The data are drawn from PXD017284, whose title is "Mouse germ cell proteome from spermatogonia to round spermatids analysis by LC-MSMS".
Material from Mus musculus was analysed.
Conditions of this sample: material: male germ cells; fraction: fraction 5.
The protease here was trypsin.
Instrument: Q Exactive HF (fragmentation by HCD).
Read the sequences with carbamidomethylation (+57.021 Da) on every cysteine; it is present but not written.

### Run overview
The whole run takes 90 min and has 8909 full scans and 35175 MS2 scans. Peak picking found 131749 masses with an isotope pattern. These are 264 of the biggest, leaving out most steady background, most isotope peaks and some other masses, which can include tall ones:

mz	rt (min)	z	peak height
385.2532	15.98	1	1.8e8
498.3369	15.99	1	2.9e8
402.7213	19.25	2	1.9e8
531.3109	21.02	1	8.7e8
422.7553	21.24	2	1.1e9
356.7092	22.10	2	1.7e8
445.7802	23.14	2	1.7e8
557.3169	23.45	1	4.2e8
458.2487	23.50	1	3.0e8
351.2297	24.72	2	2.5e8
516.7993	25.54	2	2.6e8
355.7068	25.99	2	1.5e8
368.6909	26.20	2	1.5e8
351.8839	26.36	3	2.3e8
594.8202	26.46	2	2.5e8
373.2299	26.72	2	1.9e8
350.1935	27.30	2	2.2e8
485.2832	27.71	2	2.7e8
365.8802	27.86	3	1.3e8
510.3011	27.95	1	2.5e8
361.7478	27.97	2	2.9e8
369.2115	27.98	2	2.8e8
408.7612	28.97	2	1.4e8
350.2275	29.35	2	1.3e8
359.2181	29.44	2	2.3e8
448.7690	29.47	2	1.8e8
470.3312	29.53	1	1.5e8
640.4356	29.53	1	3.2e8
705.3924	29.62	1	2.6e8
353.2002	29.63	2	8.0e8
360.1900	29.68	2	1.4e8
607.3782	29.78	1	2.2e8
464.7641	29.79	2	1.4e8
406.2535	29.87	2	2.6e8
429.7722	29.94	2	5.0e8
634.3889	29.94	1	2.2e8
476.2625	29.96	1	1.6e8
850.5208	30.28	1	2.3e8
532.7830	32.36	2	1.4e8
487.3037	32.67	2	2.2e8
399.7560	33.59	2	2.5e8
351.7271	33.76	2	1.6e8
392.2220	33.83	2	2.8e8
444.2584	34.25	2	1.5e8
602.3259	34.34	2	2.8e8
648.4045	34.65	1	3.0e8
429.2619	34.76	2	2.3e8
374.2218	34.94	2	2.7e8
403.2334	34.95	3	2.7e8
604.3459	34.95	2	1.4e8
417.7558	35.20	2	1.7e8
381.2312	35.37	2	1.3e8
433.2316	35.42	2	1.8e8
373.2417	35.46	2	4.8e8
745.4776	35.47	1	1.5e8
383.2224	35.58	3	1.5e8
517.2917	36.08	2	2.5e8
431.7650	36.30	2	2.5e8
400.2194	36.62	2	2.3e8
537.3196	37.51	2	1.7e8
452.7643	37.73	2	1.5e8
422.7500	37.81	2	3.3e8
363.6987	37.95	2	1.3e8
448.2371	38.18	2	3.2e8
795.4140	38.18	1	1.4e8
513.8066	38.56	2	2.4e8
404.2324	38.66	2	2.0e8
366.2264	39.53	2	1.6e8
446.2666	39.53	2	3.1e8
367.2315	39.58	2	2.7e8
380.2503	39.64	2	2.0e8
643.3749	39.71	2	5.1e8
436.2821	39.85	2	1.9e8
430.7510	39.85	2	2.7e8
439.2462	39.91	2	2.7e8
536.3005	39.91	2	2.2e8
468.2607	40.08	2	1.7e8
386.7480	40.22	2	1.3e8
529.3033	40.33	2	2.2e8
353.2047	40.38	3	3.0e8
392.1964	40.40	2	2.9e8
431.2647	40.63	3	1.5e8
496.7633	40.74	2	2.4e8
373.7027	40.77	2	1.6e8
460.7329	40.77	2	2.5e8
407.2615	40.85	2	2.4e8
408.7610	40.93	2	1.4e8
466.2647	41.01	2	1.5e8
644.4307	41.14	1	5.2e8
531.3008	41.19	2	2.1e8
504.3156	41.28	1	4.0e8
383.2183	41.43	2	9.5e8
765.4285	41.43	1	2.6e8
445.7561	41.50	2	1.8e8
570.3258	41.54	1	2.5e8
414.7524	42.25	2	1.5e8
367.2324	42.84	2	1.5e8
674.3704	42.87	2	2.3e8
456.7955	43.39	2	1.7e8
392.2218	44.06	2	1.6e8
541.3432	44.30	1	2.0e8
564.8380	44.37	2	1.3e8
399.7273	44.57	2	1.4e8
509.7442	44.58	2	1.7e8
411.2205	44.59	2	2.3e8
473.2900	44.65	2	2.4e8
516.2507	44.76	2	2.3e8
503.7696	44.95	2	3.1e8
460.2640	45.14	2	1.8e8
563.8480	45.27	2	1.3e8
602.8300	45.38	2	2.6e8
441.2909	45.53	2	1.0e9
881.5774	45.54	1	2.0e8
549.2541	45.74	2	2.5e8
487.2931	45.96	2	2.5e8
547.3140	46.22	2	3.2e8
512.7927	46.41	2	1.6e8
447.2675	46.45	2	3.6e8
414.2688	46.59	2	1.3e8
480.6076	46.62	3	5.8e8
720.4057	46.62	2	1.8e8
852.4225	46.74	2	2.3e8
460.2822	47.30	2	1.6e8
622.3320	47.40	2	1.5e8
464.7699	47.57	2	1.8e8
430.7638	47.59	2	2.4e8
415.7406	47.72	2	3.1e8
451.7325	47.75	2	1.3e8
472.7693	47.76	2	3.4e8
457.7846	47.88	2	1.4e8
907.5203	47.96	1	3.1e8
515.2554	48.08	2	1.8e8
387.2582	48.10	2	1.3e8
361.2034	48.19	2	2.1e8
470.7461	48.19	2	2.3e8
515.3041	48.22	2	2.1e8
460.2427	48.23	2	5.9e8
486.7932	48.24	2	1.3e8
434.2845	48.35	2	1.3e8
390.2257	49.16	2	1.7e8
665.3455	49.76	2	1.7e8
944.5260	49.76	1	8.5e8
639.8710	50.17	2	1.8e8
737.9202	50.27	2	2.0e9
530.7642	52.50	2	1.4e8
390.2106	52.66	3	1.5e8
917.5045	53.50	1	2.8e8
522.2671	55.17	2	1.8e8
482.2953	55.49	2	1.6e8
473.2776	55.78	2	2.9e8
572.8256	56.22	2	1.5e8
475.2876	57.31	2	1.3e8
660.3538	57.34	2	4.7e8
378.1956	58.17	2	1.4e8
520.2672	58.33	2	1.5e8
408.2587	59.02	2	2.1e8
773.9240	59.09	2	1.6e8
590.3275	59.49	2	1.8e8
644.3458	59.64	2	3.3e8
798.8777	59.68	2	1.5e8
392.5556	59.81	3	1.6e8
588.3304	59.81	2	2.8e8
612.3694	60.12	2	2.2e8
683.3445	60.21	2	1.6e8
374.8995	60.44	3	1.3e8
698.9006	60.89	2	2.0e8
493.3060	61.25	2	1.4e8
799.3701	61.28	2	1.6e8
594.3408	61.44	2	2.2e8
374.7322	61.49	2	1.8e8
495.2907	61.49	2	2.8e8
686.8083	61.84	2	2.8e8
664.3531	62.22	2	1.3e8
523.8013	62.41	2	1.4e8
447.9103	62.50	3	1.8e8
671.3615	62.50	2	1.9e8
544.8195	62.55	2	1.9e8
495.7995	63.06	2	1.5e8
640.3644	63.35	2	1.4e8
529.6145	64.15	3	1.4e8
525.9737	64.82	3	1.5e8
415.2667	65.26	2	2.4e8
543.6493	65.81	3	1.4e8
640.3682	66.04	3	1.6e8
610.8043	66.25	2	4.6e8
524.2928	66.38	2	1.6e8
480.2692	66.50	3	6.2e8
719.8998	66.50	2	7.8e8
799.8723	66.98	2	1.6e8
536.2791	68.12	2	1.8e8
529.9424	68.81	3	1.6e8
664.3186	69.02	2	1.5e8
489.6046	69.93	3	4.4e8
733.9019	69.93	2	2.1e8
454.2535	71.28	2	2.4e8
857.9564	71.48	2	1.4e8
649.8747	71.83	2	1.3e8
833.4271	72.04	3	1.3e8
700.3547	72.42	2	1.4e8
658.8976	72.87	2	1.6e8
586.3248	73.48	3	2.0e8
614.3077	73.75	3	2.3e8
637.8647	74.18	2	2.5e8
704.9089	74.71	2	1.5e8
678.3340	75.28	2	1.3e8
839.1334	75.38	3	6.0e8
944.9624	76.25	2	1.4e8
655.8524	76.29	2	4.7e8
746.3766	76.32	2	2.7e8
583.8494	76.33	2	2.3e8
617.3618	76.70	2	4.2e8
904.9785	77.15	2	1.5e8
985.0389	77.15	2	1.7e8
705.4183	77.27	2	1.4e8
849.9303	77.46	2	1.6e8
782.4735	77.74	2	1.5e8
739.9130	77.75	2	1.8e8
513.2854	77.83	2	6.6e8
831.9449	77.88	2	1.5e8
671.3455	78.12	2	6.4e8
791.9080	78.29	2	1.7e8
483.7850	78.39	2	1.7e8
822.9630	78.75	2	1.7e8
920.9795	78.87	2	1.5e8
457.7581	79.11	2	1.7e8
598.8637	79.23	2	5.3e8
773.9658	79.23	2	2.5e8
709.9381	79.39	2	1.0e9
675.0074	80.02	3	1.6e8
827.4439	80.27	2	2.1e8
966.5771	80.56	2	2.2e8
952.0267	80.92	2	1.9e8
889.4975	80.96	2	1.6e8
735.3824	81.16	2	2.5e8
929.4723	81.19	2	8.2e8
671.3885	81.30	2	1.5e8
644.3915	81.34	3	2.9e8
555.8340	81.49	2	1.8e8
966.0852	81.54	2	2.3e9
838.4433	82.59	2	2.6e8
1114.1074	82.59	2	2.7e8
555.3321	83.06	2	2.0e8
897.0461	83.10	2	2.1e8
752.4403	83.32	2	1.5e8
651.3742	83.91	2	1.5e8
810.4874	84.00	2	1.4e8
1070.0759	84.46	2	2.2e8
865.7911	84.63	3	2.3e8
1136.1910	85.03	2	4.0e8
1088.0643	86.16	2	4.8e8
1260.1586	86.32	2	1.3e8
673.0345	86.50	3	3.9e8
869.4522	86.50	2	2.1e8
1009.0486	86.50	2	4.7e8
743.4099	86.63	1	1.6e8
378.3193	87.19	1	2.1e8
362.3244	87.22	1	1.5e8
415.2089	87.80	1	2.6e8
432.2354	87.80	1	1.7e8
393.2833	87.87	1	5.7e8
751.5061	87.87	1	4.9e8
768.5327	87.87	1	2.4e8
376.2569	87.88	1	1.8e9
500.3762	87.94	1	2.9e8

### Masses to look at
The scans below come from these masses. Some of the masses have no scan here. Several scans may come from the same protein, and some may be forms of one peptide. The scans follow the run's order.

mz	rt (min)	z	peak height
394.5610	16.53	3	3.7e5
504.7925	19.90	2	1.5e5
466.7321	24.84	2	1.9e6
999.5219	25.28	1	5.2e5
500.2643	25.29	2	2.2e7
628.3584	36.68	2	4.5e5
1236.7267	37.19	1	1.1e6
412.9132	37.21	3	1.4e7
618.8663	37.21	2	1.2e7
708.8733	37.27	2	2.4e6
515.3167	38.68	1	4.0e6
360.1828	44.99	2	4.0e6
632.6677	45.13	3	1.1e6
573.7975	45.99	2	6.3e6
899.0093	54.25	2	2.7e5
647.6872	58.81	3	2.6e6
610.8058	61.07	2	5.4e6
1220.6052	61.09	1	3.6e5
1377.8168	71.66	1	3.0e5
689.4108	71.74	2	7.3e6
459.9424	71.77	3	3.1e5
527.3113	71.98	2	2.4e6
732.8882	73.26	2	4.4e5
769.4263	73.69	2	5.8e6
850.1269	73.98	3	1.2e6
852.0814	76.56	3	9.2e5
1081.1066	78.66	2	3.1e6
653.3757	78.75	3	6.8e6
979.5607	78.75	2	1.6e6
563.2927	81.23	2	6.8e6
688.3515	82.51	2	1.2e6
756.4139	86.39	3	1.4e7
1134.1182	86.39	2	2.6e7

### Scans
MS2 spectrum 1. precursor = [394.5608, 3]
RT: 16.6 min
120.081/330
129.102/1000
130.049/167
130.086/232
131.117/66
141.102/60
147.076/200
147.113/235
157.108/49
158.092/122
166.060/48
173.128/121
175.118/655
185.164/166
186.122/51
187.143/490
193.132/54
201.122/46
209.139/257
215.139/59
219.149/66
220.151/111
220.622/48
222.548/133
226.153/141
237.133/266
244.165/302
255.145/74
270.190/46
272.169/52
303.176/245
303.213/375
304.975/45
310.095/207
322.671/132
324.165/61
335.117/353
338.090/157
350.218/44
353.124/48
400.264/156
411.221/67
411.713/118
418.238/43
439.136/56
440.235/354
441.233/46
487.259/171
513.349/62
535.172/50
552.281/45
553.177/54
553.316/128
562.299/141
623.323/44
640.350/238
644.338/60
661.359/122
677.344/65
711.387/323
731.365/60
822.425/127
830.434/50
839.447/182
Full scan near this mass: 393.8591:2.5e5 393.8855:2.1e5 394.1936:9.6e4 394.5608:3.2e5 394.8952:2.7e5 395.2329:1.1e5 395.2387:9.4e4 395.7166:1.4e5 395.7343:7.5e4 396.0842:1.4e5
Proposed sequence: KTLQASLHQR (high)
Source protein: Early endosome antigen 1 (Eea1, Q8BL66)
Assignments:
175.118,y1 +R
303.176,y2 +Q
440.235,y3 +H
220.622,y3²⁺
553.316,y4 +L
640.350,y5 +S
711.387,y6 +A
839.447,y7 +Q
157.108,y1-H2O
158.092,y1-NH3
623.323,y5-NH3
822.425,y7-NH3
411.221,y7-H2O²⁺
411.713,y7-NH3²⁺

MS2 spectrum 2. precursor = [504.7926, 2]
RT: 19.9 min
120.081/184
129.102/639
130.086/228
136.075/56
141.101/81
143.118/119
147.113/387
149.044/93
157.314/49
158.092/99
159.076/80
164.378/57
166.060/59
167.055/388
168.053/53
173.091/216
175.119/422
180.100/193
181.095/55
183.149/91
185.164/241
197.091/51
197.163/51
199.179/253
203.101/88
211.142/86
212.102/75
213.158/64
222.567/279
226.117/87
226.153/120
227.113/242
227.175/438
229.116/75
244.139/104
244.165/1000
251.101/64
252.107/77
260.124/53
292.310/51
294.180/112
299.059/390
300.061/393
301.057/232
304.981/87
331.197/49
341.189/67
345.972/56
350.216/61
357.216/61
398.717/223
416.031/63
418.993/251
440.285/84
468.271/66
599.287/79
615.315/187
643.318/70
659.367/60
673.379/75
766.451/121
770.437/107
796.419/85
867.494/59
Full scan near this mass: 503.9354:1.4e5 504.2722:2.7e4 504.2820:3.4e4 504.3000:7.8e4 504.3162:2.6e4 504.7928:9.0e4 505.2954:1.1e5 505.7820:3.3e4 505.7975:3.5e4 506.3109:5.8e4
Proposed sequence: LVHNLTSPK (high)
Source protein: Intermembrane lipid transfer protein VPS13B (Vps13b, Q80TY5)
Assignments:
147.113,y1 +K
244.165,y2 +P
331.197,y3 +S
659.367,y6 +NLT
796.419,y7 +H
398.717,y7²⁺
213.158,b2 +LV
350.216,b3 +H
129.102,y1-H2O
130.086,y1-NH3
226.153,y2-H2O
185.164,a2

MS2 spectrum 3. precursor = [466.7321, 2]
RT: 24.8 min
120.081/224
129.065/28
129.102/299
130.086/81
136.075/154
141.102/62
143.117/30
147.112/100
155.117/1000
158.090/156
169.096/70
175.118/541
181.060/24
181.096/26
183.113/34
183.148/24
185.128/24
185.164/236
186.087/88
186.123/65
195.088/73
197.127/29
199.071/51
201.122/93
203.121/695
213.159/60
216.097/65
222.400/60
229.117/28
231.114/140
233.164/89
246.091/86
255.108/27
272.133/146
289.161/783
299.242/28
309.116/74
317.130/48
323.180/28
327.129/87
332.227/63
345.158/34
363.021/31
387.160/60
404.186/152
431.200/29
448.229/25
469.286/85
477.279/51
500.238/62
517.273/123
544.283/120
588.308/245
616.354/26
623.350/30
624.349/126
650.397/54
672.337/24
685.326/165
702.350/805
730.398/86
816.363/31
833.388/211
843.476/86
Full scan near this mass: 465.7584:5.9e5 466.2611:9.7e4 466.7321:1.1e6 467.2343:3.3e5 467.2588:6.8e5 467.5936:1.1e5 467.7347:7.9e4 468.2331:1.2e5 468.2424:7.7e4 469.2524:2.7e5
Proposed sequence: VMNALDNR (high)
Source protein: SUMO-activating enzyme subunit 2 (Uba2, Q9Z1F9)
Assignments:
175.118,y1 +R
289.161,y2 +N
404.186,y3 +D
517.273,y4 +L
588.308,y5 +A
702.350,y6 +N
833.388,y7 +M
231.114,b2 +VM
345.158,b3 +N
158.090,y1-NH3
272.133,y2-NH3
387.160,y3-NH3
500.238,y4-NH3
685.326,y6-NH3
816.363,y7-NH3
203.121,a2
185.128,int. AL
186.087,int. NA
201.122,int. LD-CO
229.117,int. LD
246.091,int. MN

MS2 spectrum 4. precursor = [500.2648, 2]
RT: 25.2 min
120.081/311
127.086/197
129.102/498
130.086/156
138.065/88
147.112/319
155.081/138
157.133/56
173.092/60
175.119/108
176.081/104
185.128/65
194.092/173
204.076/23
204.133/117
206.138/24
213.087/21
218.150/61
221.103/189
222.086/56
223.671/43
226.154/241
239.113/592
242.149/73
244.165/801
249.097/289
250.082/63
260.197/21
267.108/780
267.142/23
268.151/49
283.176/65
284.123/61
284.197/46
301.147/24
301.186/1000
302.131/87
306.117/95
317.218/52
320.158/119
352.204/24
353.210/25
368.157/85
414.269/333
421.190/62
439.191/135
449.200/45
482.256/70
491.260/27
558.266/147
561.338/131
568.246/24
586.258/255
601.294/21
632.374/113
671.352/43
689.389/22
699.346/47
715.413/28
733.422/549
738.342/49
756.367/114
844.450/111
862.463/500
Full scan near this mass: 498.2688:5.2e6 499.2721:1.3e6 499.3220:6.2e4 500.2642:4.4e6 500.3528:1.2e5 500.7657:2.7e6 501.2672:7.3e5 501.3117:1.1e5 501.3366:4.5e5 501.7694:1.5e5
Proposed sequence: HETAFLGPK (high)
Source protein: PC4 and SFRS1-interacting protein (Psip1, Q99JF8) (or a close relative)
Assignments:
147.112,y1 +K
244.165,y2 +P
301.186,y3 +G
414.269,y4 +L
561.338,y5 +F
632.374,y6 +A
733.422,y7 +T
862.463,y8 +E
267.108,b2 +HE
368.157,b3 +T
439.191,b4 +A
586.258,b5 +F
699.346,b6 +L
756.367,b7 +G
129.102,y1-H2O
130.086,y1-NH3
226.154,y2-H2O
283.176,y3-H2O
715.413,y7-H2O
844.450,y8-H2O
249.097,b2-H2O
568.246,b5-H2O
239.113,a2
558.266,a5
671.352,a6
491.260,parent-H2O²⁺
127.086,int. GP-CO
155.081,int. GP
173.092,int. TA
320.158,int. TAF
449.200,int. ETAF
120.081,imm(F)

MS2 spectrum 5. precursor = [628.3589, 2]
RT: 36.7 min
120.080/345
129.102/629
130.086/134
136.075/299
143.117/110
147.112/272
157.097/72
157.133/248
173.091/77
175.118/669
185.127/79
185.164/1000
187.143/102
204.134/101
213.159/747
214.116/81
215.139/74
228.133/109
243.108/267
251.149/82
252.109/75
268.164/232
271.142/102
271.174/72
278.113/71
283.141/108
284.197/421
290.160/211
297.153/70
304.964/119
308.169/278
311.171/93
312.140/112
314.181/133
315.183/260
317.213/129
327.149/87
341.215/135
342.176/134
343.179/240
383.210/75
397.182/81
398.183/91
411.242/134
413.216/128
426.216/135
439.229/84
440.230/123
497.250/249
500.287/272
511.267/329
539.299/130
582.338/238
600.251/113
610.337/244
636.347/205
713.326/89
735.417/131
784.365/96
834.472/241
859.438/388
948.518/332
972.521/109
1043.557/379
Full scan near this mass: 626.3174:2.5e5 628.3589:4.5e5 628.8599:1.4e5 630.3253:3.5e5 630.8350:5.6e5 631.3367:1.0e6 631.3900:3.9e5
Proposed sequence: LVALYNQGHIK (high)
Source protein: Synaptic vesicle membrane protein VAT-1 homolog (Vat1, Q62465)
Assignments:
147.112,y1 +K
582.338,y5
859.438,y7 +YN
972.521,y8 +L
1043.557,y9 +A
213.159,b2 +LV
284.197,b3 +A
129.102,y1-H2O
130.086,y1-NH3
185.164,a2
308.169,int. GHI
136.075,imm(Y)

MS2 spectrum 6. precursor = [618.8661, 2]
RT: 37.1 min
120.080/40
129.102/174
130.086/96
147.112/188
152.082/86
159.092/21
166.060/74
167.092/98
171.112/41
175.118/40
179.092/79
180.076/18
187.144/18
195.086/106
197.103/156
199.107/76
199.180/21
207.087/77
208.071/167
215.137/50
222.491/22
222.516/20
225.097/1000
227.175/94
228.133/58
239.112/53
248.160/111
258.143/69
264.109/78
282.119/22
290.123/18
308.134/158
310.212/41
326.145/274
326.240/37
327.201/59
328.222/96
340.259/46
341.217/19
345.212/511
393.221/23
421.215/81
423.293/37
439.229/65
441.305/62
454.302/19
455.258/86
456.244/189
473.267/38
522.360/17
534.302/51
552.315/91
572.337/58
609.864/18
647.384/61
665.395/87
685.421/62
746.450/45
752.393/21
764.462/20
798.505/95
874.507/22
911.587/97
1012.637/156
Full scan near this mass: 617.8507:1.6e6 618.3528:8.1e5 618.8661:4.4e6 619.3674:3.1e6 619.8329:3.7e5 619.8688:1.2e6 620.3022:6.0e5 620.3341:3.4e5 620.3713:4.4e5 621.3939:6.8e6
Proposed sequence: SHTILLVQPTK (high)
Source protein: Enhancer of rudimentary homolog (Erh, G3UW85)
Assignments:
147.112,y1 +K
248.160,y2 +T
345.212,y3 +P
473.267,y4 +Q
572.337,y5 +V
685.421,y6 +L
798.505,y7 +L
911.587,y8 +I
1012.637,y9 +T
225.097,b2 +SH
326.145,b3 +T
439.229,b4 +I
552.315,b5 +L
665.395,b6 +L
764.462,b7 +V
129.102,y1-H2O
130.086,y1-NH3
327.201,y3-H2O
455.258,y4-H2O
456.244,y4-NH3
207.087,b2-H2O
308.134,b3-H2O
421.215,b4-H2O
534.302,b5-H2O
647.384,b6-H2O
746.450,b7-H2O
874.507,b8-H2O
197.103,a2
609.864,parent-H2O²⁺
171.112,int. PT-CO
187.144,int. TI-CO
199.107,int. PT
199.180,int. IL-CO
215.137,int. TI
227.175,int. IL
228.133,int. VQ
239.112,int. HT
310.212,int. TIL-H2O
326.240,int. LLV
328.222,int. TIL
340.259,int. ILL
341.217,int. LVQ
441.305,int. TILL
454.302,int. LLVQ

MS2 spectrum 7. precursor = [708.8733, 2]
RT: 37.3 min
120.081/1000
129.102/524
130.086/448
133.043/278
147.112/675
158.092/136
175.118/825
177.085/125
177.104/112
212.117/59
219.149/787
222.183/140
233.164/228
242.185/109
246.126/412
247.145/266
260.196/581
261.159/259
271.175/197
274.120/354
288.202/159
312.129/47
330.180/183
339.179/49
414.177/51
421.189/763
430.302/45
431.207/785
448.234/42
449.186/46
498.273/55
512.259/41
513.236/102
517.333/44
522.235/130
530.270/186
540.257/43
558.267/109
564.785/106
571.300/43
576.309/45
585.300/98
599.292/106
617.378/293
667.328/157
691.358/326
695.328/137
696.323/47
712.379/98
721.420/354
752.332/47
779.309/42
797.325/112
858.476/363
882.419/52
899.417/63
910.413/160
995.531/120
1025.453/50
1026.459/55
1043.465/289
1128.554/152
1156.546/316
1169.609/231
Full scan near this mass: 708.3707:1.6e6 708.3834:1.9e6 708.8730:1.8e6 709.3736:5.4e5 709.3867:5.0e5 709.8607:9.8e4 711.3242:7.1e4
Proposed sequence: FVSSHHGFSGILK picked at isotope +1 (high)
Source protein: Pseudouridylate synthase 7 homolog (Pus7, Q91VU7)
Assignments:
147.112,y1 +K
260.196,y2 +L
430.302,y4 +GI
517.333,y5 +S
721.420,y7 +GF
858.476,y8 +H
995.531,y9 +H
498.273,y9²⁺
1169.609,y11 +SS
585.300,y11²⁺
247.145,b2 +FV
558.267,b5 +SSH
695.328,b6 +H
899.417,b8 +GF
1043.465,b10 +SG
522.235,b10²⁺
1156.546,b11 +I
129.102,y1-H2O
130.086,y1-NH3
242.185,y2-H2O
576.309,y11-H2O²⁺
540.257,b5-H2O
1025.453,b10-H2O
513.236,b10-H2O²⁺
219.149,a2
530.270,a5
667.328,a6
1128.554,a11
312.129,int. SSH
449.186,int. SSHH
120.081,imm(F)
1026.459,b10-H2O 13C

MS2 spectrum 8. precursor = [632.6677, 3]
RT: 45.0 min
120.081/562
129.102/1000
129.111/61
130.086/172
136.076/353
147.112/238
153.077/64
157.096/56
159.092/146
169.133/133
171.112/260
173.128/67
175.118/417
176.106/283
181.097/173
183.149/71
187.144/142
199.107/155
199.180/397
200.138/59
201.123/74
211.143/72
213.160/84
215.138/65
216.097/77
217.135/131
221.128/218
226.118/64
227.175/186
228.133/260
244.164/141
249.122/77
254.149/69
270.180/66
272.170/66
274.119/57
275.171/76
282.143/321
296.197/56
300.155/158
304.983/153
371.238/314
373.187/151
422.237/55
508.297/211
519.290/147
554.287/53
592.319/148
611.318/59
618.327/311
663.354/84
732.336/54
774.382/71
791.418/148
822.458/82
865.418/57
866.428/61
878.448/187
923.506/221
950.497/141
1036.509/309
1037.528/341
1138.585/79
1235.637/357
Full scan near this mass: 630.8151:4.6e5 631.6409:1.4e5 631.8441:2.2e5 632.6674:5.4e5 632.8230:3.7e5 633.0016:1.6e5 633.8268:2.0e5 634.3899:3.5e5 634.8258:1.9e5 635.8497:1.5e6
Proposed sequence: FTPTTLPTSQNSIHPVR (fairly high)
Source protein: PHD finger protein 21A (Phf21a, Q6ZPK0)
Assignments:
175.118,y1 +R
371.238,y3 +PV
508.297,y4 +H
822.458,y7 +NSI
1138.585,y10 +TSQ
1235.637,y11 +P
618.327,y11²⁺
249.122,b2 +FT
221.128,a2
282.143,int. TPT-H2O
300.155,int. TPT
120.081,imm(F)
129.111,imm(R)
Likely also present: LLSASQAFAAQR, 2+, precursor 631.84. Ions: b2 227.175, y5 592.319, y6 663.354, y8 878.448, y10 1036.509

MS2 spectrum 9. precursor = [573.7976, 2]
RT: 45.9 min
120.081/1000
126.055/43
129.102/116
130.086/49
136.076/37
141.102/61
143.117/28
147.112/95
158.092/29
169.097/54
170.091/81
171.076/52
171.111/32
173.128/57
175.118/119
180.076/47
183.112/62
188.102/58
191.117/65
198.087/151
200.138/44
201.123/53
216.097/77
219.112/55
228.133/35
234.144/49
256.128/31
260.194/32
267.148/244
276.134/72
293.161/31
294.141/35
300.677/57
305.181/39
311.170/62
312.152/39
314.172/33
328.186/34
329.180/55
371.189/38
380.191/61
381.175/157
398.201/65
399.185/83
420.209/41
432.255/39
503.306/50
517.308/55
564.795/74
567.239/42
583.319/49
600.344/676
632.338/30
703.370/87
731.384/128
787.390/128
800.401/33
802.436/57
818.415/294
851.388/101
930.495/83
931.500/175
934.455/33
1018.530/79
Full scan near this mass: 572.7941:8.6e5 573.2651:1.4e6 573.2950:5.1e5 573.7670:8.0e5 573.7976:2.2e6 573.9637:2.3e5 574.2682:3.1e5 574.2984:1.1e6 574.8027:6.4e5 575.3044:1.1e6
Proposed sequence: QSLSMPASLGR (high)
Source protein: Matrin-3 (Matr3, Q8K310)
Assignments:
175.118,y1 +R
432.255,y4 +SLG
600.344,y6 +PA
300.677,y6²⁺
731.384,y7 +M
818.415,y8 +S
931.500,y9 +L
1018.530,y10 +S
216.097,b2 +QS
329.180,b3 +L
158.092,y1-NH3
583.319,y6-NH3
800.401,y8-H2O
198.087,b2-H2O
311.170,b3-H2O
312.152,b3-NH3
398.201,b4-H2O
399.185,b4-NH3
188.102,a2
564.795,parent-H2O²⁺
256.128,int. PAS

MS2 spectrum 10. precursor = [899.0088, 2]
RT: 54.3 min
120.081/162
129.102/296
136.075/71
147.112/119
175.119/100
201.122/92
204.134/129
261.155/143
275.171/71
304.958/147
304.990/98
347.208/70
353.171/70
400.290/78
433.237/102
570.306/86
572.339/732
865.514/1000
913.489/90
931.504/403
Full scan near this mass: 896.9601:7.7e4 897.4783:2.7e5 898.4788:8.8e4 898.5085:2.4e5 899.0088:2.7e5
Proposed sequence: KSLVSESTVPPVPTLGGK picked at isotope +1 (fairly high)
Source protein: Zinc finger CW-type PWWP domain protein 1 (Zcwpw1, Q6IR42)
Assignments:
147.112,y1 +K
204.134,y2 +G
261.155,y3 +G
572.339,y6 +PTL
865.514,y9 +PPV
931.504,b9
129.102,y1-H2O
913.489,b9-H2O
201.122,int. SL

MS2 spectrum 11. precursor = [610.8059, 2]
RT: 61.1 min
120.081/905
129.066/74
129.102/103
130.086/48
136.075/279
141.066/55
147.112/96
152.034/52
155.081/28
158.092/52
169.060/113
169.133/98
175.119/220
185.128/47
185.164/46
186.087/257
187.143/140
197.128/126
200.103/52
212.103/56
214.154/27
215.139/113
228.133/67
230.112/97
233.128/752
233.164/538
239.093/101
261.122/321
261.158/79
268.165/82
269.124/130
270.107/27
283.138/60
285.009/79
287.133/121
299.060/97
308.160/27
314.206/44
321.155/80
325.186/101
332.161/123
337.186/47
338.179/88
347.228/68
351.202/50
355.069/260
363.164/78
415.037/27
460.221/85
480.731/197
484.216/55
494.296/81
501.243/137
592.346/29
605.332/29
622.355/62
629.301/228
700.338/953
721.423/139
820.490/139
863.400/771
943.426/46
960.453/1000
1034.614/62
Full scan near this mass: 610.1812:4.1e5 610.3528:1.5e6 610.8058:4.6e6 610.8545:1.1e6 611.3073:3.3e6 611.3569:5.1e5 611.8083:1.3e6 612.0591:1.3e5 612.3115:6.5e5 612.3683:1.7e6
Proposed sequence: LFPYAQYYR (high)
Source protein: DNA primase small subunit (Prim1, P20664)
Assignments:
175.119,y1 +R
338.179,y2 +Y
501.243,y3 +Y
629.301,y4 +Q
700.338,y5 +A
863.400,y6 +Y
960.453,y7 +P
480.731,y7²⁺
261.158,b2 +LF
158.092,y1-NH3
321.155,y2-NH3
484.216,y3-NH3
943.426,y7-NH3
233.164,a2
200.103,int. AQ
233.128,int. PY-CO
261.122,int. PY
332.161,int. PYA
363.164,int. YAQ
120.081,imm(F)
136.075,imm(Y)
Likely also present: GQTLVVQFTVK, 2+, precursor 610.35. Ions: y1 147.112, b2 186.087, b3 287.133, y3 347.228, y4 494.296, y5 622.355, y6 721.423, y7 820.490, y9 1034.614

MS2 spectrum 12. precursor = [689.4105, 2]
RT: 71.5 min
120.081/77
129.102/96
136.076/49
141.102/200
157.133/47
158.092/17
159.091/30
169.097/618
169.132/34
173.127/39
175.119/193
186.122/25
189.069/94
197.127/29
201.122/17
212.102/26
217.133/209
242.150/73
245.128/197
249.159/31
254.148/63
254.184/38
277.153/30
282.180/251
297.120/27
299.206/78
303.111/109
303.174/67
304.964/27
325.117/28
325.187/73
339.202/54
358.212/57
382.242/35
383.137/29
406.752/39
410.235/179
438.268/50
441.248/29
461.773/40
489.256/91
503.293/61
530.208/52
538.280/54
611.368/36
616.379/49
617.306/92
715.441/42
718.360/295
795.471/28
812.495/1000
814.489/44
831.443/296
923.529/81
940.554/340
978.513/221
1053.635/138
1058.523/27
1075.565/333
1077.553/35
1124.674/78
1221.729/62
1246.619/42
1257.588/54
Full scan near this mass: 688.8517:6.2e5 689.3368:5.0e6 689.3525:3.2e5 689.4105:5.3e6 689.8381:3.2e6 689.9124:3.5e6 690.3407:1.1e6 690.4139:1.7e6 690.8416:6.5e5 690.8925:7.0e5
Proposed sequence: GVPAIQPVLSGLAR (high)
Source protein: Chymotrypsinogen B (P00767, Bos taurus), a common contaminant
Assignments:
175.119,y1 +R
503.293,y5
616.379,y6 +L
715.441,y7 +V
812.495,y8 +P
406.752,y8²⁺
940.554,y9 +Q
1053.635,y10 +I
1124.674,y11 +A
1221.729,y12 +P
611.368,y12²⁺
254.148,b3 +GVP
325.187,b4 +A
438.268,b5 +I
158.092,y1-NH3
795.471,y8-NH3
923.529,y9-NH3
461.773,y9-H2O²⁺
129.102,a2
242.150,int. GLA
282.180,int. PAI
339.202,int. IQP

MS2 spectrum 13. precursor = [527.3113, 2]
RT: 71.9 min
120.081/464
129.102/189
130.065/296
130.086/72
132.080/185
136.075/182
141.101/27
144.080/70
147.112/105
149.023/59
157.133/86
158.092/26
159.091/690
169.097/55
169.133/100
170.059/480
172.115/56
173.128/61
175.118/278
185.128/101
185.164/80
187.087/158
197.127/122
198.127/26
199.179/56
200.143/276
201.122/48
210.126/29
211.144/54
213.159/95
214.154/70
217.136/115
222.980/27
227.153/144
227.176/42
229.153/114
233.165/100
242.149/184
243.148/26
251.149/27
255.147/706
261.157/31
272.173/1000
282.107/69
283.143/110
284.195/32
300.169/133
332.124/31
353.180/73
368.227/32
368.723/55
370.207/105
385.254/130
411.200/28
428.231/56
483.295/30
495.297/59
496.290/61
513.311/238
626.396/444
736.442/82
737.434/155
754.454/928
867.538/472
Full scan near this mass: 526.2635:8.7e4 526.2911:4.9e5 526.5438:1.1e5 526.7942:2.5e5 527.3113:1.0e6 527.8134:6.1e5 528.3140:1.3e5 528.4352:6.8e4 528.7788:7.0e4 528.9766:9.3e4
Proposed sequence: WLQLQIPR (high)
Source protein: Proteasome activator complex subunit 1 (Psme1, P97371)
Assignments:
175.118,y1 +R
272.173,y2 +P
385.254,y3 +I
513.311,y4 +Q
626.396,y5 +L
754.454,y6 +Q
867.538,y7 +L
300.169,b2 +WL
428.231,b3 +Q
158.092,y1-NH3
255.147,y2-NH3
368.227,y3-NH3
496.290,y4-NH3
737.434,y6-NH3
411.200,b3-NH3
211.144,int. IP
214.154,int. LQ-CO
242.149,int. LQ
370.207,int. QLQ
483.295,int. LQLQ
159.091,imm(W)

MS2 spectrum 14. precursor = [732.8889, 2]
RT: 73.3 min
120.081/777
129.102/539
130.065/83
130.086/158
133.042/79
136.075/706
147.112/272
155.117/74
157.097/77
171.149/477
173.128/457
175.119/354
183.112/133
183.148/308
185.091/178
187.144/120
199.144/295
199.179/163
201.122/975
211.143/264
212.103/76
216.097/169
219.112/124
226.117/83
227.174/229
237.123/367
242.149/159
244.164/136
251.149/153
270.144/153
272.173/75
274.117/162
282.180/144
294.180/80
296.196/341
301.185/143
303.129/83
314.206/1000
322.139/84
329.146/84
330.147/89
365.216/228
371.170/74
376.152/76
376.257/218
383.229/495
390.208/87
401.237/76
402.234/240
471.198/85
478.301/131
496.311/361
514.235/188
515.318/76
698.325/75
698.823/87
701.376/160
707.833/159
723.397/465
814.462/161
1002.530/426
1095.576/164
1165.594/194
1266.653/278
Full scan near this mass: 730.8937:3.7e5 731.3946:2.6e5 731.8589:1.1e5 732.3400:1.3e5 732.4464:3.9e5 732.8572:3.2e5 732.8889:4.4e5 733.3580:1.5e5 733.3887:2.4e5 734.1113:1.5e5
Proposed sequence: VVTYGMAN[Deamidated]LLTGPK (fairly high)
Source protein: Synaptic vesicle membrane protein VAT-1 homolog (Vat1, Q62465)
Assignments:
147.112,y1 +K
244.164,y2 +P
301.185,y3 +G
402.234,y4 +T
515.318,y5 +L
814.462,y8 +AN[Deamidated]L
1002.530,y10 +GM
1165.594,y11 +Y
1266.653,y12 +T
199.144,b2 +VV
129.102,y1-H2O
130.086,y1-NH3
282.180,b3-H2O
171.149,a2
322.139,int. TYG
136.075,imm(Y)

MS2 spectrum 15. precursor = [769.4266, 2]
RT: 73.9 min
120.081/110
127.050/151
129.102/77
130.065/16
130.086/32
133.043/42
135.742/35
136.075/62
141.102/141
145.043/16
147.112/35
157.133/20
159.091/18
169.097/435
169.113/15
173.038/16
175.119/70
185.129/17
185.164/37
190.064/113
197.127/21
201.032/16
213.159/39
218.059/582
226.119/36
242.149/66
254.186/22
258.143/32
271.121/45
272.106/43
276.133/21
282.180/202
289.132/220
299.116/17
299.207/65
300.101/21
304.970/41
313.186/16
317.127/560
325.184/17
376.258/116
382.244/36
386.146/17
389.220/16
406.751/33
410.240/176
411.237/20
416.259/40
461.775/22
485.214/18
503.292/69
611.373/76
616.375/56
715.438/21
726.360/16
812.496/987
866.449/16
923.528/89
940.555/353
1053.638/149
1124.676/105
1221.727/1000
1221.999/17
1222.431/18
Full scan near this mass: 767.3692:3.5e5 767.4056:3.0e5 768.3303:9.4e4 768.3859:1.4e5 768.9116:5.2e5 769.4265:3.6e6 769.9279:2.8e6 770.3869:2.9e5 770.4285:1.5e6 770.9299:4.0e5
Against scan 12, the neutral mass is about 160.03 Da heavier. Shared peaks include scan 12's y7, y8, y8²⁺, y9, y10, y11, y12 and y12²⁺. Shifted by that mass: scan 12's b4 to 485.214 (b5 here).
Proposed sequence: CGVPAIQPVLSGLAR (high)
Source protein: Chymotrypsinogen B (P00767, Bos taurus), a common contaminant
Assignments:
175.119,y1 +R
416.259,y4 +GLA
503.292,y5 +S
616.375,y6 +L
715.438,y7 +V
812.496,y8 +P
406.751,y8²⁺
940.555,y9 +Q
1053.638,y10 +I
1124.676,y11 +A
1221.727,y12 +P
611.373,y12²⁺
218.059,b2 +CG
317.127,b3 +V
485.214,b5 +PA
726.360,b7 +IQ
923.528,y9-NH3
461.775,y9-H2O²⁺
299.116,b3-H2O
133.043,a1
190.064,a2
289.132,a3
141.102,int. PA-CO
157.133,int. AI-CO
169.097,int. PA
185.129,int. AI
185.164,int. VL-CO
197.127,int. VP
213.159,int. VL
226.119,int. QP
242.149,int. IQ
258.143,int. LSG
282.180,int. PAI
313.186,int. AIQ
325.184,int. QPV
410.240,int. PAIQ

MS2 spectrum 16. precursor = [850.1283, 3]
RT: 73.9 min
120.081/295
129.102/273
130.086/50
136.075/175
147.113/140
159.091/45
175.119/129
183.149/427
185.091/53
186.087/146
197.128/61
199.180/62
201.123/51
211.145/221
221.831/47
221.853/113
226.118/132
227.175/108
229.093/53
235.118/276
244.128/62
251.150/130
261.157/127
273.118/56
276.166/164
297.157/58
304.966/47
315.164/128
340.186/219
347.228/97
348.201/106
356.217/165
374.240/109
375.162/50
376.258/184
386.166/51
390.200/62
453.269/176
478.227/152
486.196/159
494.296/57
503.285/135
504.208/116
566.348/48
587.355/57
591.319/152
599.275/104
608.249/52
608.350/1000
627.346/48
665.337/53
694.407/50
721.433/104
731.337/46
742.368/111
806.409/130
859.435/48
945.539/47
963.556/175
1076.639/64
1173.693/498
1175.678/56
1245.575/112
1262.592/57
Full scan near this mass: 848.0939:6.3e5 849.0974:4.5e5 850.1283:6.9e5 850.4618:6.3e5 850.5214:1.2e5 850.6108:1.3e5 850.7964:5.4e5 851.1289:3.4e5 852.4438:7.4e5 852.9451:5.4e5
Proposed sequence: QGSFTIDKPSSNIPIELIPHINK (high)
Source protein: Centrosomal protein of 170 kDa (Cep170, Q6A065)
Assignments:
147.113,y1 +K
261.157,y2 +N
374.240,y3 +I
608.350,y5 +PH
721.433,y6 +I
963.556,y8 +EL
1076.639,y9 +I
1173.693,y10 +P
587.355,y10²⁺
186.087,b2 +QG
273.118,b3 +S
1262.592,b12
129.102,y1-H2O
130.086,y1-NH3
244.128,y2-NH3
591.319,y5-NH3
945.539,y8-H2O
504.208,b5-NH3
731.337,b7-H2O
859.435,b8-H2O
1245.575,b12-NH3
183.149,int. IP-CO
185.091,int. PS
199.180,int. LI-CO
211.145,int. IP
227.175,int. LI
235.118,int. PH
251.150,int. HI
297.157,int. SNI-H2O
315.164,int. SNI
340.186,int. PIE
348.201,int. IPH
356.217,int. IEL
386.166,int. PSSN
453.269,int. IPIE
120.081,imm(F)

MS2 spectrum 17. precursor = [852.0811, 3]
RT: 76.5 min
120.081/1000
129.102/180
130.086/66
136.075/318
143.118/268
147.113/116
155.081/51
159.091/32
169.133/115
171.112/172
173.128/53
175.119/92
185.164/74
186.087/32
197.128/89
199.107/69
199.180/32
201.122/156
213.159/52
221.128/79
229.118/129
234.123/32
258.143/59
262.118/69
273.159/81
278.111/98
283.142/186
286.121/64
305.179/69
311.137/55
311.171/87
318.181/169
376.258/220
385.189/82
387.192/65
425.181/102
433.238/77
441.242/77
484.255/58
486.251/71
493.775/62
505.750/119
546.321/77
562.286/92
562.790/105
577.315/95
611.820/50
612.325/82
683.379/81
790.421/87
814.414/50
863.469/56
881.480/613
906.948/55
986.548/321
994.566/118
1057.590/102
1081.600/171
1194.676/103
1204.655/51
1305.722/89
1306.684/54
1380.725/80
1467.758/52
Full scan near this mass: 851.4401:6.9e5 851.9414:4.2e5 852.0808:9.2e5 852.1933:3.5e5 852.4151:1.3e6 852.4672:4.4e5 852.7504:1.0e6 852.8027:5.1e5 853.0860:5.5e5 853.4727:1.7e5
Proposed sequence: GIFYNFGQCSGELSLPTHLQGTK (high)
Source protein: FIGNL1-interacting regulator of recombination and mitosis (Firrm, Q3TQQ9)
Assignments:
147.113,y1 +K
305.179,y3 +GT
433.238,y4 +Q
546.321,y5 +L
683.379,y6 +H
881.480,y8 +PT
441.242,y8²⁺
994.566,y9 +L
1081.600,y10 +S
1194.676,y11 +L
1380.725,y13 +GE
1467.758,y14 +S
814.414,y15²⁺ +C
906.948,y17²⁺ +GQ
171.112,b2 +GI
318.181,b3 +F
129.102,y1-H2O
130.086,y1-NH3
863.469,y8-H2O
1305.722,y12-H2O
1306.684,y12-NH3
143.118,a2
173.128,int. LS-CO
186.087,int. GQ
199.107,int. PT
201.122,int. LS
234.123,int. NF-CO
262.118,int. NF
278.111,int. YN
283.142,int. FY-CO
311.137,int. FY
425.181,int. FYN
120.081,imm(F)
136.075,imm(Y)

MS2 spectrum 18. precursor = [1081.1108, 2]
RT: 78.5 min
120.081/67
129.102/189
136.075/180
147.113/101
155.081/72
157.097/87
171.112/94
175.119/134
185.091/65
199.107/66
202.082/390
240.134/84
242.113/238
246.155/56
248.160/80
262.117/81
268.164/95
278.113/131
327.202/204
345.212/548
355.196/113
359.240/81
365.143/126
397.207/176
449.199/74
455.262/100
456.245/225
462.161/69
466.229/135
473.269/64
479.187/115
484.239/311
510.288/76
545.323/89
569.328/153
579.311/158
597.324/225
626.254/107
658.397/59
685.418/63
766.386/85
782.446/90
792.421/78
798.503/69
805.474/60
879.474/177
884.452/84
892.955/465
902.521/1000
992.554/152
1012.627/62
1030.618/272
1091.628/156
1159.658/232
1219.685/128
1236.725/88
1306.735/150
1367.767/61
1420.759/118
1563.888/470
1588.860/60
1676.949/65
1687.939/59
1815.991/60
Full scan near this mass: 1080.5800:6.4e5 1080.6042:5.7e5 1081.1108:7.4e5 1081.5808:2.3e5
Proposed sequence: SPGLELPVMSHTILLVQPTK picked at isotope +1 (fairly high)
Source protein: Enhancer of rudimentary homolog (Erh, G3UW85)
Assignments:
147.113,y1 +K
248.160,y2 +T
345.212,y3 +P
473.269,y4 +Q
685.418,y6 +LV
798.503,y7 +L
1012.627,y9 +TI
1236.725,y11 +SH
1367.767,y12 +M
1563.888,y14 +PV
782.446,y14²⁺
185.091,b2 +SP
242.113,b3 +G
355.196,b4 +L
484.239,b5 +E
597.324,b6 +L
1588.860,b15
1687.939,b16 +V
1815.991,b17 +Q
129.102,y1-H2O
327.202,y3-H2O
455.262,y4-H2O
456.245,y4-NH3
466.229,b5-H2O
579.311,b6-H2O
157.097,a2
569.328,a6
155.081,int. PG
171.112,int. GL
199.107,int. PT
268.164,int. PGL
397.207,int. PGLE
510.288,int. PGLEL

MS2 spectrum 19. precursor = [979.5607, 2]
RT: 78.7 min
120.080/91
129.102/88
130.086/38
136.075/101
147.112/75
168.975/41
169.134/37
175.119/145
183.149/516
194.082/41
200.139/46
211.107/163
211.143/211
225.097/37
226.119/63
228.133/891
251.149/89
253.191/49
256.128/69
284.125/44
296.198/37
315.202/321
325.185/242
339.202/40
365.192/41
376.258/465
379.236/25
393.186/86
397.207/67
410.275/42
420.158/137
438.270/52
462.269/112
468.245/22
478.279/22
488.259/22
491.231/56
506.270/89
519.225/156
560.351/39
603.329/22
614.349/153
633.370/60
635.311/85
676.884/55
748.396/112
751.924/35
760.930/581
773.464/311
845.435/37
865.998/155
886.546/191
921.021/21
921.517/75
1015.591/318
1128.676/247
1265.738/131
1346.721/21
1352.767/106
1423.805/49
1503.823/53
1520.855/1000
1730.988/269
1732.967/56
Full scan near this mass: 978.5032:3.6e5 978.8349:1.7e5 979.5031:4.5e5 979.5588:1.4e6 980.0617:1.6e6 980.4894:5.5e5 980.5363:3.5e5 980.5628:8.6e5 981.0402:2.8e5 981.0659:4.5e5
Proposed sequence: VQPIPASHLELPFQIIR (high)
Source protein: Tudor domain-containing protein 1 (Tdrd1, Q99MV1)
Assignments:
175.119,y1 +R
773.464,y6
886.546,y7 +L
1015.591,y8 +E
1128.676,y9 +L
1265.738,y10 +H
633.370,y10²⁺
1352.767,y11 +S
676.884,y11²⁺
1423.805,y12 +A
1520.855,y13 +P
760.930,y13²⁺
1730.988,y15 +PI
865.998,y15²⁺
228.133,b2 +VQ
325.185,b3 +P
438.270,b4 +I
1503.823,y13-NH3
751.924,y13-H2O²⁺
921.021,y16-H2O²⁺
921.517,y16-NH3²⁺
211.107,b2-NH3
200.139,a2
410.275,a4
183.149,int. PI-CO
211.143,int. PI
225.097,int. SH
226.119,int. QP
251.149,int. HL
256.128,int. PAS
339.202,int. QPI
393.186,int. PASH
506.270,int. PASHL
635.311,int. PASHLE
120.080,imm(F)

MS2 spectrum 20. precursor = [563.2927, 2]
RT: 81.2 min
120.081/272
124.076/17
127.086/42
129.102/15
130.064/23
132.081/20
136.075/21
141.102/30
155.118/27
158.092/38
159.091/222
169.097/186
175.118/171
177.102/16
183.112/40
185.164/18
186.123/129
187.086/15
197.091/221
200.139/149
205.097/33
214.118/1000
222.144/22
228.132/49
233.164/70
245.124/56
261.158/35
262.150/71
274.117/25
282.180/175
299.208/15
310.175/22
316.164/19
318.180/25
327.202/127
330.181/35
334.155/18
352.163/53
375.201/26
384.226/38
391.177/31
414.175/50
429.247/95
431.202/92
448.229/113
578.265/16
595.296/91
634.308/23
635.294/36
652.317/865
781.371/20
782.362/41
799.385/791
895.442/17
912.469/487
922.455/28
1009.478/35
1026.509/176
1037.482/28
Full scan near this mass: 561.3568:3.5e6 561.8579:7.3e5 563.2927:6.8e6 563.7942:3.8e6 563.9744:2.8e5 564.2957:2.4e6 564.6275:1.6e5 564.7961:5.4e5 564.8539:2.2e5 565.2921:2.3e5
Proposed sequence: VNLFGFWSR (high)
Source protein: Zinc finger CW-type PWWP domain protein 1 (Zcwpw1, Q6IR42)
Assignments:
175.118,y1 +R
262.150,y2 +S
448.229,y3 +W
595.296,y4 +F
652.317,y5 +G
799.385,y6 +F
912.469,y7 +L
1026.509,y8 +N
214.118,b2 +VN
327.202,b3 +L
158.092,y1-NH3
245.124,y2-NH3
431.202,y3-NH3
578.265,y4-NH3
634.308,y5-H2O
635.294,y5-NH3
781.371,y6-H2O
782.362,y6-NH3
895.442,y7-NH3
1009.478,y8-NH3
197.091,b2-NH3
310.175,b3-NH3
186.123,a2
299.208,a3
177.102,int. FG-CO
200.139,int. NL-CO
205.097,int. FG
228.132,int. NL
233.164,int. LF-CO
261.158,int. LF
274.117,int. WS
318.180,int. LFG
334.155,int. FW
352.163,int. FGF
375.201,int. NLF
391.177,int. GFW
120.081,imm(F)
159.091,imm(W)

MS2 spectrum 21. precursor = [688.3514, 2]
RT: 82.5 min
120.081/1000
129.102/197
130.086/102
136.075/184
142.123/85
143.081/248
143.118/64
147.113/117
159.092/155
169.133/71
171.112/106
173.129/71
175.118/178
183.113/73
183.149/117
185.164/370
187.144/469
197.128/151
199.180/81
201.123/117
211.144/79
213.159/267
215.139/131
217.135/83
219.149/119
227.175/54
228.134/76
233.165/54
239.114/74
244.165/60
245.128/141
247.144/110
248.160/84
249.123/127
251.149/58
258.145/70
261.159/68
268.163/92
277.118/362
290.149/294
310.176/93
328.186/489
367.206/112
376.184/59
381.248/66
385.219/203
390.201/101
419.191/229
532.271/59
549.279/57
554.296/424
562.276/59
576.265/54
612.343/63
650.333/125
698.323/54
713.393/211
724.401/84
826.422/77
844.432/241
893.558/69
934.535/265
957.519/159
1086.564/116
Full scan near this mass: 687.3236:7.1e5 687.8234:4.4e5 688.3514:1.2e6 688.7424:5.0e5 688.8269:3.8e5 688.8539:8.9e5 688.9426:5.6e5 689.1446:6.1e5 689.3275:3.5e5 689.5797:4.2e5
Proposed sequence: [Carbamyl]-VFELMTNLHTK (fairly high)
Source protein: Proteasome activator complex subunit 1 (Psme1, P97371)
Assignments:
147.113,y1 +K
248.160,y2 +T
385.219,y3 +H
612.343,y5 +NL
713.393,y6 +T
844.432,y7 +M
957.519,y8 +L
1086.564,y9 +E
143.081,b1 +[Carbamyl]-V
290.149,b2 +F
419.191,b3 +E
532.271,b4 +L
129.102,y1-H2O
130.086,y1-NH3
367.206,y3-H2O
826.422,y7-H2O
390.201,int. FEL
120.081,imm(F)

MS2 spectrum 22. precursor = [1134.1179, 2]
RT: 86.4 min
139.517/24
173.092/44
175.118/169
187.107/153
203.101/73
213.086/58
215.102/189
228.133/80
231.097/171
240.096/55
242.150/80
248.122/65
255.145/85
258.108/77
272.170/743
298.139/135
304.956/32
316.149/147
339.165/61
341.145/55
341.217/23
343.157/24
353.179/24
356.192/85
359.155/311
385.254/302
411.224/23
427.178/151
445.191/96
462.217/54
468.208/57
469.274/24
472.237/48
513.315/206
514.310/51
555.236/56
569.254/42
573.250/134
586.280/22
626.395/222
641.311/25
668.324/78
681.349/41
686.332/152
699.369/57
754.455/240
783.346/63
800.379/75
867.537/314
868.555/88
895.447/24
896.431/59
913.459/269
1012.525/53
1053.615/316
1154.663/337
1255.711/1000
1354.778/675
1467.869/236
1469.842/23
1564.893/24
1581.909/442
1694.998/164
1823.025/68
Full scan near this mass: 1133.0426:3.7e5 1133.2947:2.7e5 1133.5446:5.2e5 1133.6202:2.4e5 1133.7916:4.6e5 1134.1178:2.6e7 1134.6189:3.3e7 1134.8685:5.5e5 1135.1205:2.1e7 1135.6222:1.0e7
Against scan 13, the neutral mass is about 1213.61 Da heavier. Shared peaks include scan 13's y1, y2, y3, y4, y5, y6 and y7.
Proposed sequence: DVTEQLNLVTTWLQLQIPR (high)
Source protein: Proteasome activator complex subunit 1 (Psme1, P97371)
Assignments:
175.118,y1 +R
272.170,y2 +P
385.254,y3 +I
513.315,y4 +Q
626.395,y5 +L
754.455,y6 +Q
867.537,y7 +L
1053.615,y8 +W
1154.663,y9 +T
1255.711,y10 +T
1354.778,y11 +V
1467.869,y12 +L
1581.909,y13 +N
1694.998,y14 +L
215.102,b2 +DV
316.149,b3 +T
445.191,b4 +E
573.250,b5 +Q
686.332,b6 +L
800.379,b7 +N
913.459,b8 +L
1012.525,b9 +V
255.145,y2-NH3
298.139,b3-H2O
427.178,b4-H2O
555.236,b5-H2O
668.324,b6-H2O
783.346,b7-NH3
895.447,b8-H2O
896.431,b8-NH3
187.107,a2
203.101,int. TT
213.086,int. TE-H2O
228.133,int. LN
231.097,int. TE
240.096,int. EQ-H2O
242.150,int. QL
258.108,int. EQ
341.145,int. TEQ-H2O
341.217,int. LNL
356.192,int. QLN
359.155,int. TEQ
469.274,int. QLNL
472.237,int. TEQL

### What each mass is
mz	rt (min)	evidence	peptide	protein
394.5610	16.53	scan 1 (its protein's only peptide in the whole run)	KTLQASLHQR	Eea1 (rests on one peptide)
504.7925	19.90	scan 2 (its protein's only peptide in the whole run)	LVHNLTSPK	Vps13b (rests on one peptide)
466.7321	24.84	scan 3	VMNALDNR	Uba2
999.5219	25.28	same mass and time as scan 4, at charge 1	HETAFLGPK	Psip1 (or a close relative)
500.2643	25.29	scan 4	HETAFLGPK	Psip1 (or a close relative)
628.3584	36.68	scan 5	LVALYNQGHIK	Vat1
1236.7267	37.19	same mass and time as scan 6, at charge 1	SHTILLVQPTK	Erh
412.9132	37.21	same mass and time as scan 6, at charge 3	SHTILLVQPTK	Erh
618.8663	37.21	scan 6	SHTILLVQPTK	Erh
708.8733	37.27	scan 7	FVSSHHGFSGILK picked at isotope +1	Pus7
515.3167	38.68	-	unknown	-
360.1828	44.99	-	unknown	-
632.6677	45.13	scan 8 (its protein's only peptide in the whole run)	FTPTTLPTSQNSIHPVR	Phf21a (rests on one peptide)
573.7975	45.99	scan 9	QSLSMPASLGR	Matr3
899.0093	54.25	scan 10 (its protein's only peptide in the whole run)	KSLVSESTVPPVPTLGGK picked at isotope +1	Zcwpw1 (rests on one peptide)
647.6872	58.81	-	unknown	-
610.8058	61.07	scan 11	LFPYAQYYR	Prim1
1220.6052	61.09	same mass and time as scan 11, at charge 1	LFPYAQYYR	Prim1
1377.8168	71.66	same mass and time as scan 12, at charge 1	GVPAIQPVLSGLAR	Chymotrypsinogen B (P00767) of Bos taurus, a contaminant
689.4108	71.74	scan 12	GVPAIQPVLSGLAR	Chymotrypsinogen B (P00767) of Bos taurus, a contaminant
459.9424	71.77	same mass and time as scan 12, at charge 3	GVPAIQPVLSGLAR	Chymotrypsinogen B (P00767) of Bos taurus, a contaminant
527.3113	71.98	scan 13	WLQLQIPR	Psme1
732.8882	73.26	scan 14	VVTYGMAN[Deamidated]LLTGPK	Vat1
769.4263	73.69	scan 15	CGVPAIQPVLSGLAR	Chymotrypsinogen B (P00767) of Bos taurus, a contaminant
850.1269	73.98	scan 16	QGSFTIDKPSSNIPIELIPHINK	Cep170
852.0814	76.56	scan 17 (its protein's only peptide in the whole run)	GIFYNFGQCSGELSLPTHLQGTK	Firrm (rests on one peptide)
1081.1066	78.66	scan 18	SPGLELPVMSHTILLVQPTK picked at isotope +1	Erh
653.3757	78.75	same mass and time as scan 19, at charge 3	VQPIPASHLELPFQIIR	Tdrd1
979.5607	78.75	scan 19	VQPIPASHLELPFQIIR	Tdrd1
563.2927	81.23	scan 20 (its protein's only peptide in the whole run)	VNLFGFWSR	Zcwpw1 (rests on one peptide)
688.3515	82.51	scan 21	[Carbamyl]-VFELMTNLHTK	Psme1
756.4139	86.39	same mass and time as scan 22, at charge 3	DVTEQLNLVTTWLQLQIPR	Psme1
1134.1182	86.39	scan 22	DVTEQLNLVTTWLQLQIPR	Psme1

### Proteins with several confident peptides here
- Scans 5 and 14: 2 peptides of Synaptic vesicle membrane protein VAT-1 homolog (Vat1, Q62465). These scans cover residues 295-308 and 358-368 of its 406 residues.
- Scans 6 and 18: 2 peptides of Enhancer of rudimentary homolog (Erh, G3UW85). These scans cover residues 12-31 of its 123 residues.
- Scans 10 and 20: 2 peptides of Zinc finger CW-type PWWP domain protein 1 (Zcwpw1, Q6IR42). These scans cover residues 410-418 and 498-515 of its 630 residues.
- Scans 12 and 15: 2 peptides of Chymotrypsinogen B (P00767, Bos taurus), a common contaminant. These scans cover residues 1-15 of its 245 residues.
- Scans 13, 21 and 22: 3 peptides of Proteasome activator complex subunit 1 (Psme1, P97371). These scans cover residues 123-141 and 156-166 of its 249 residues.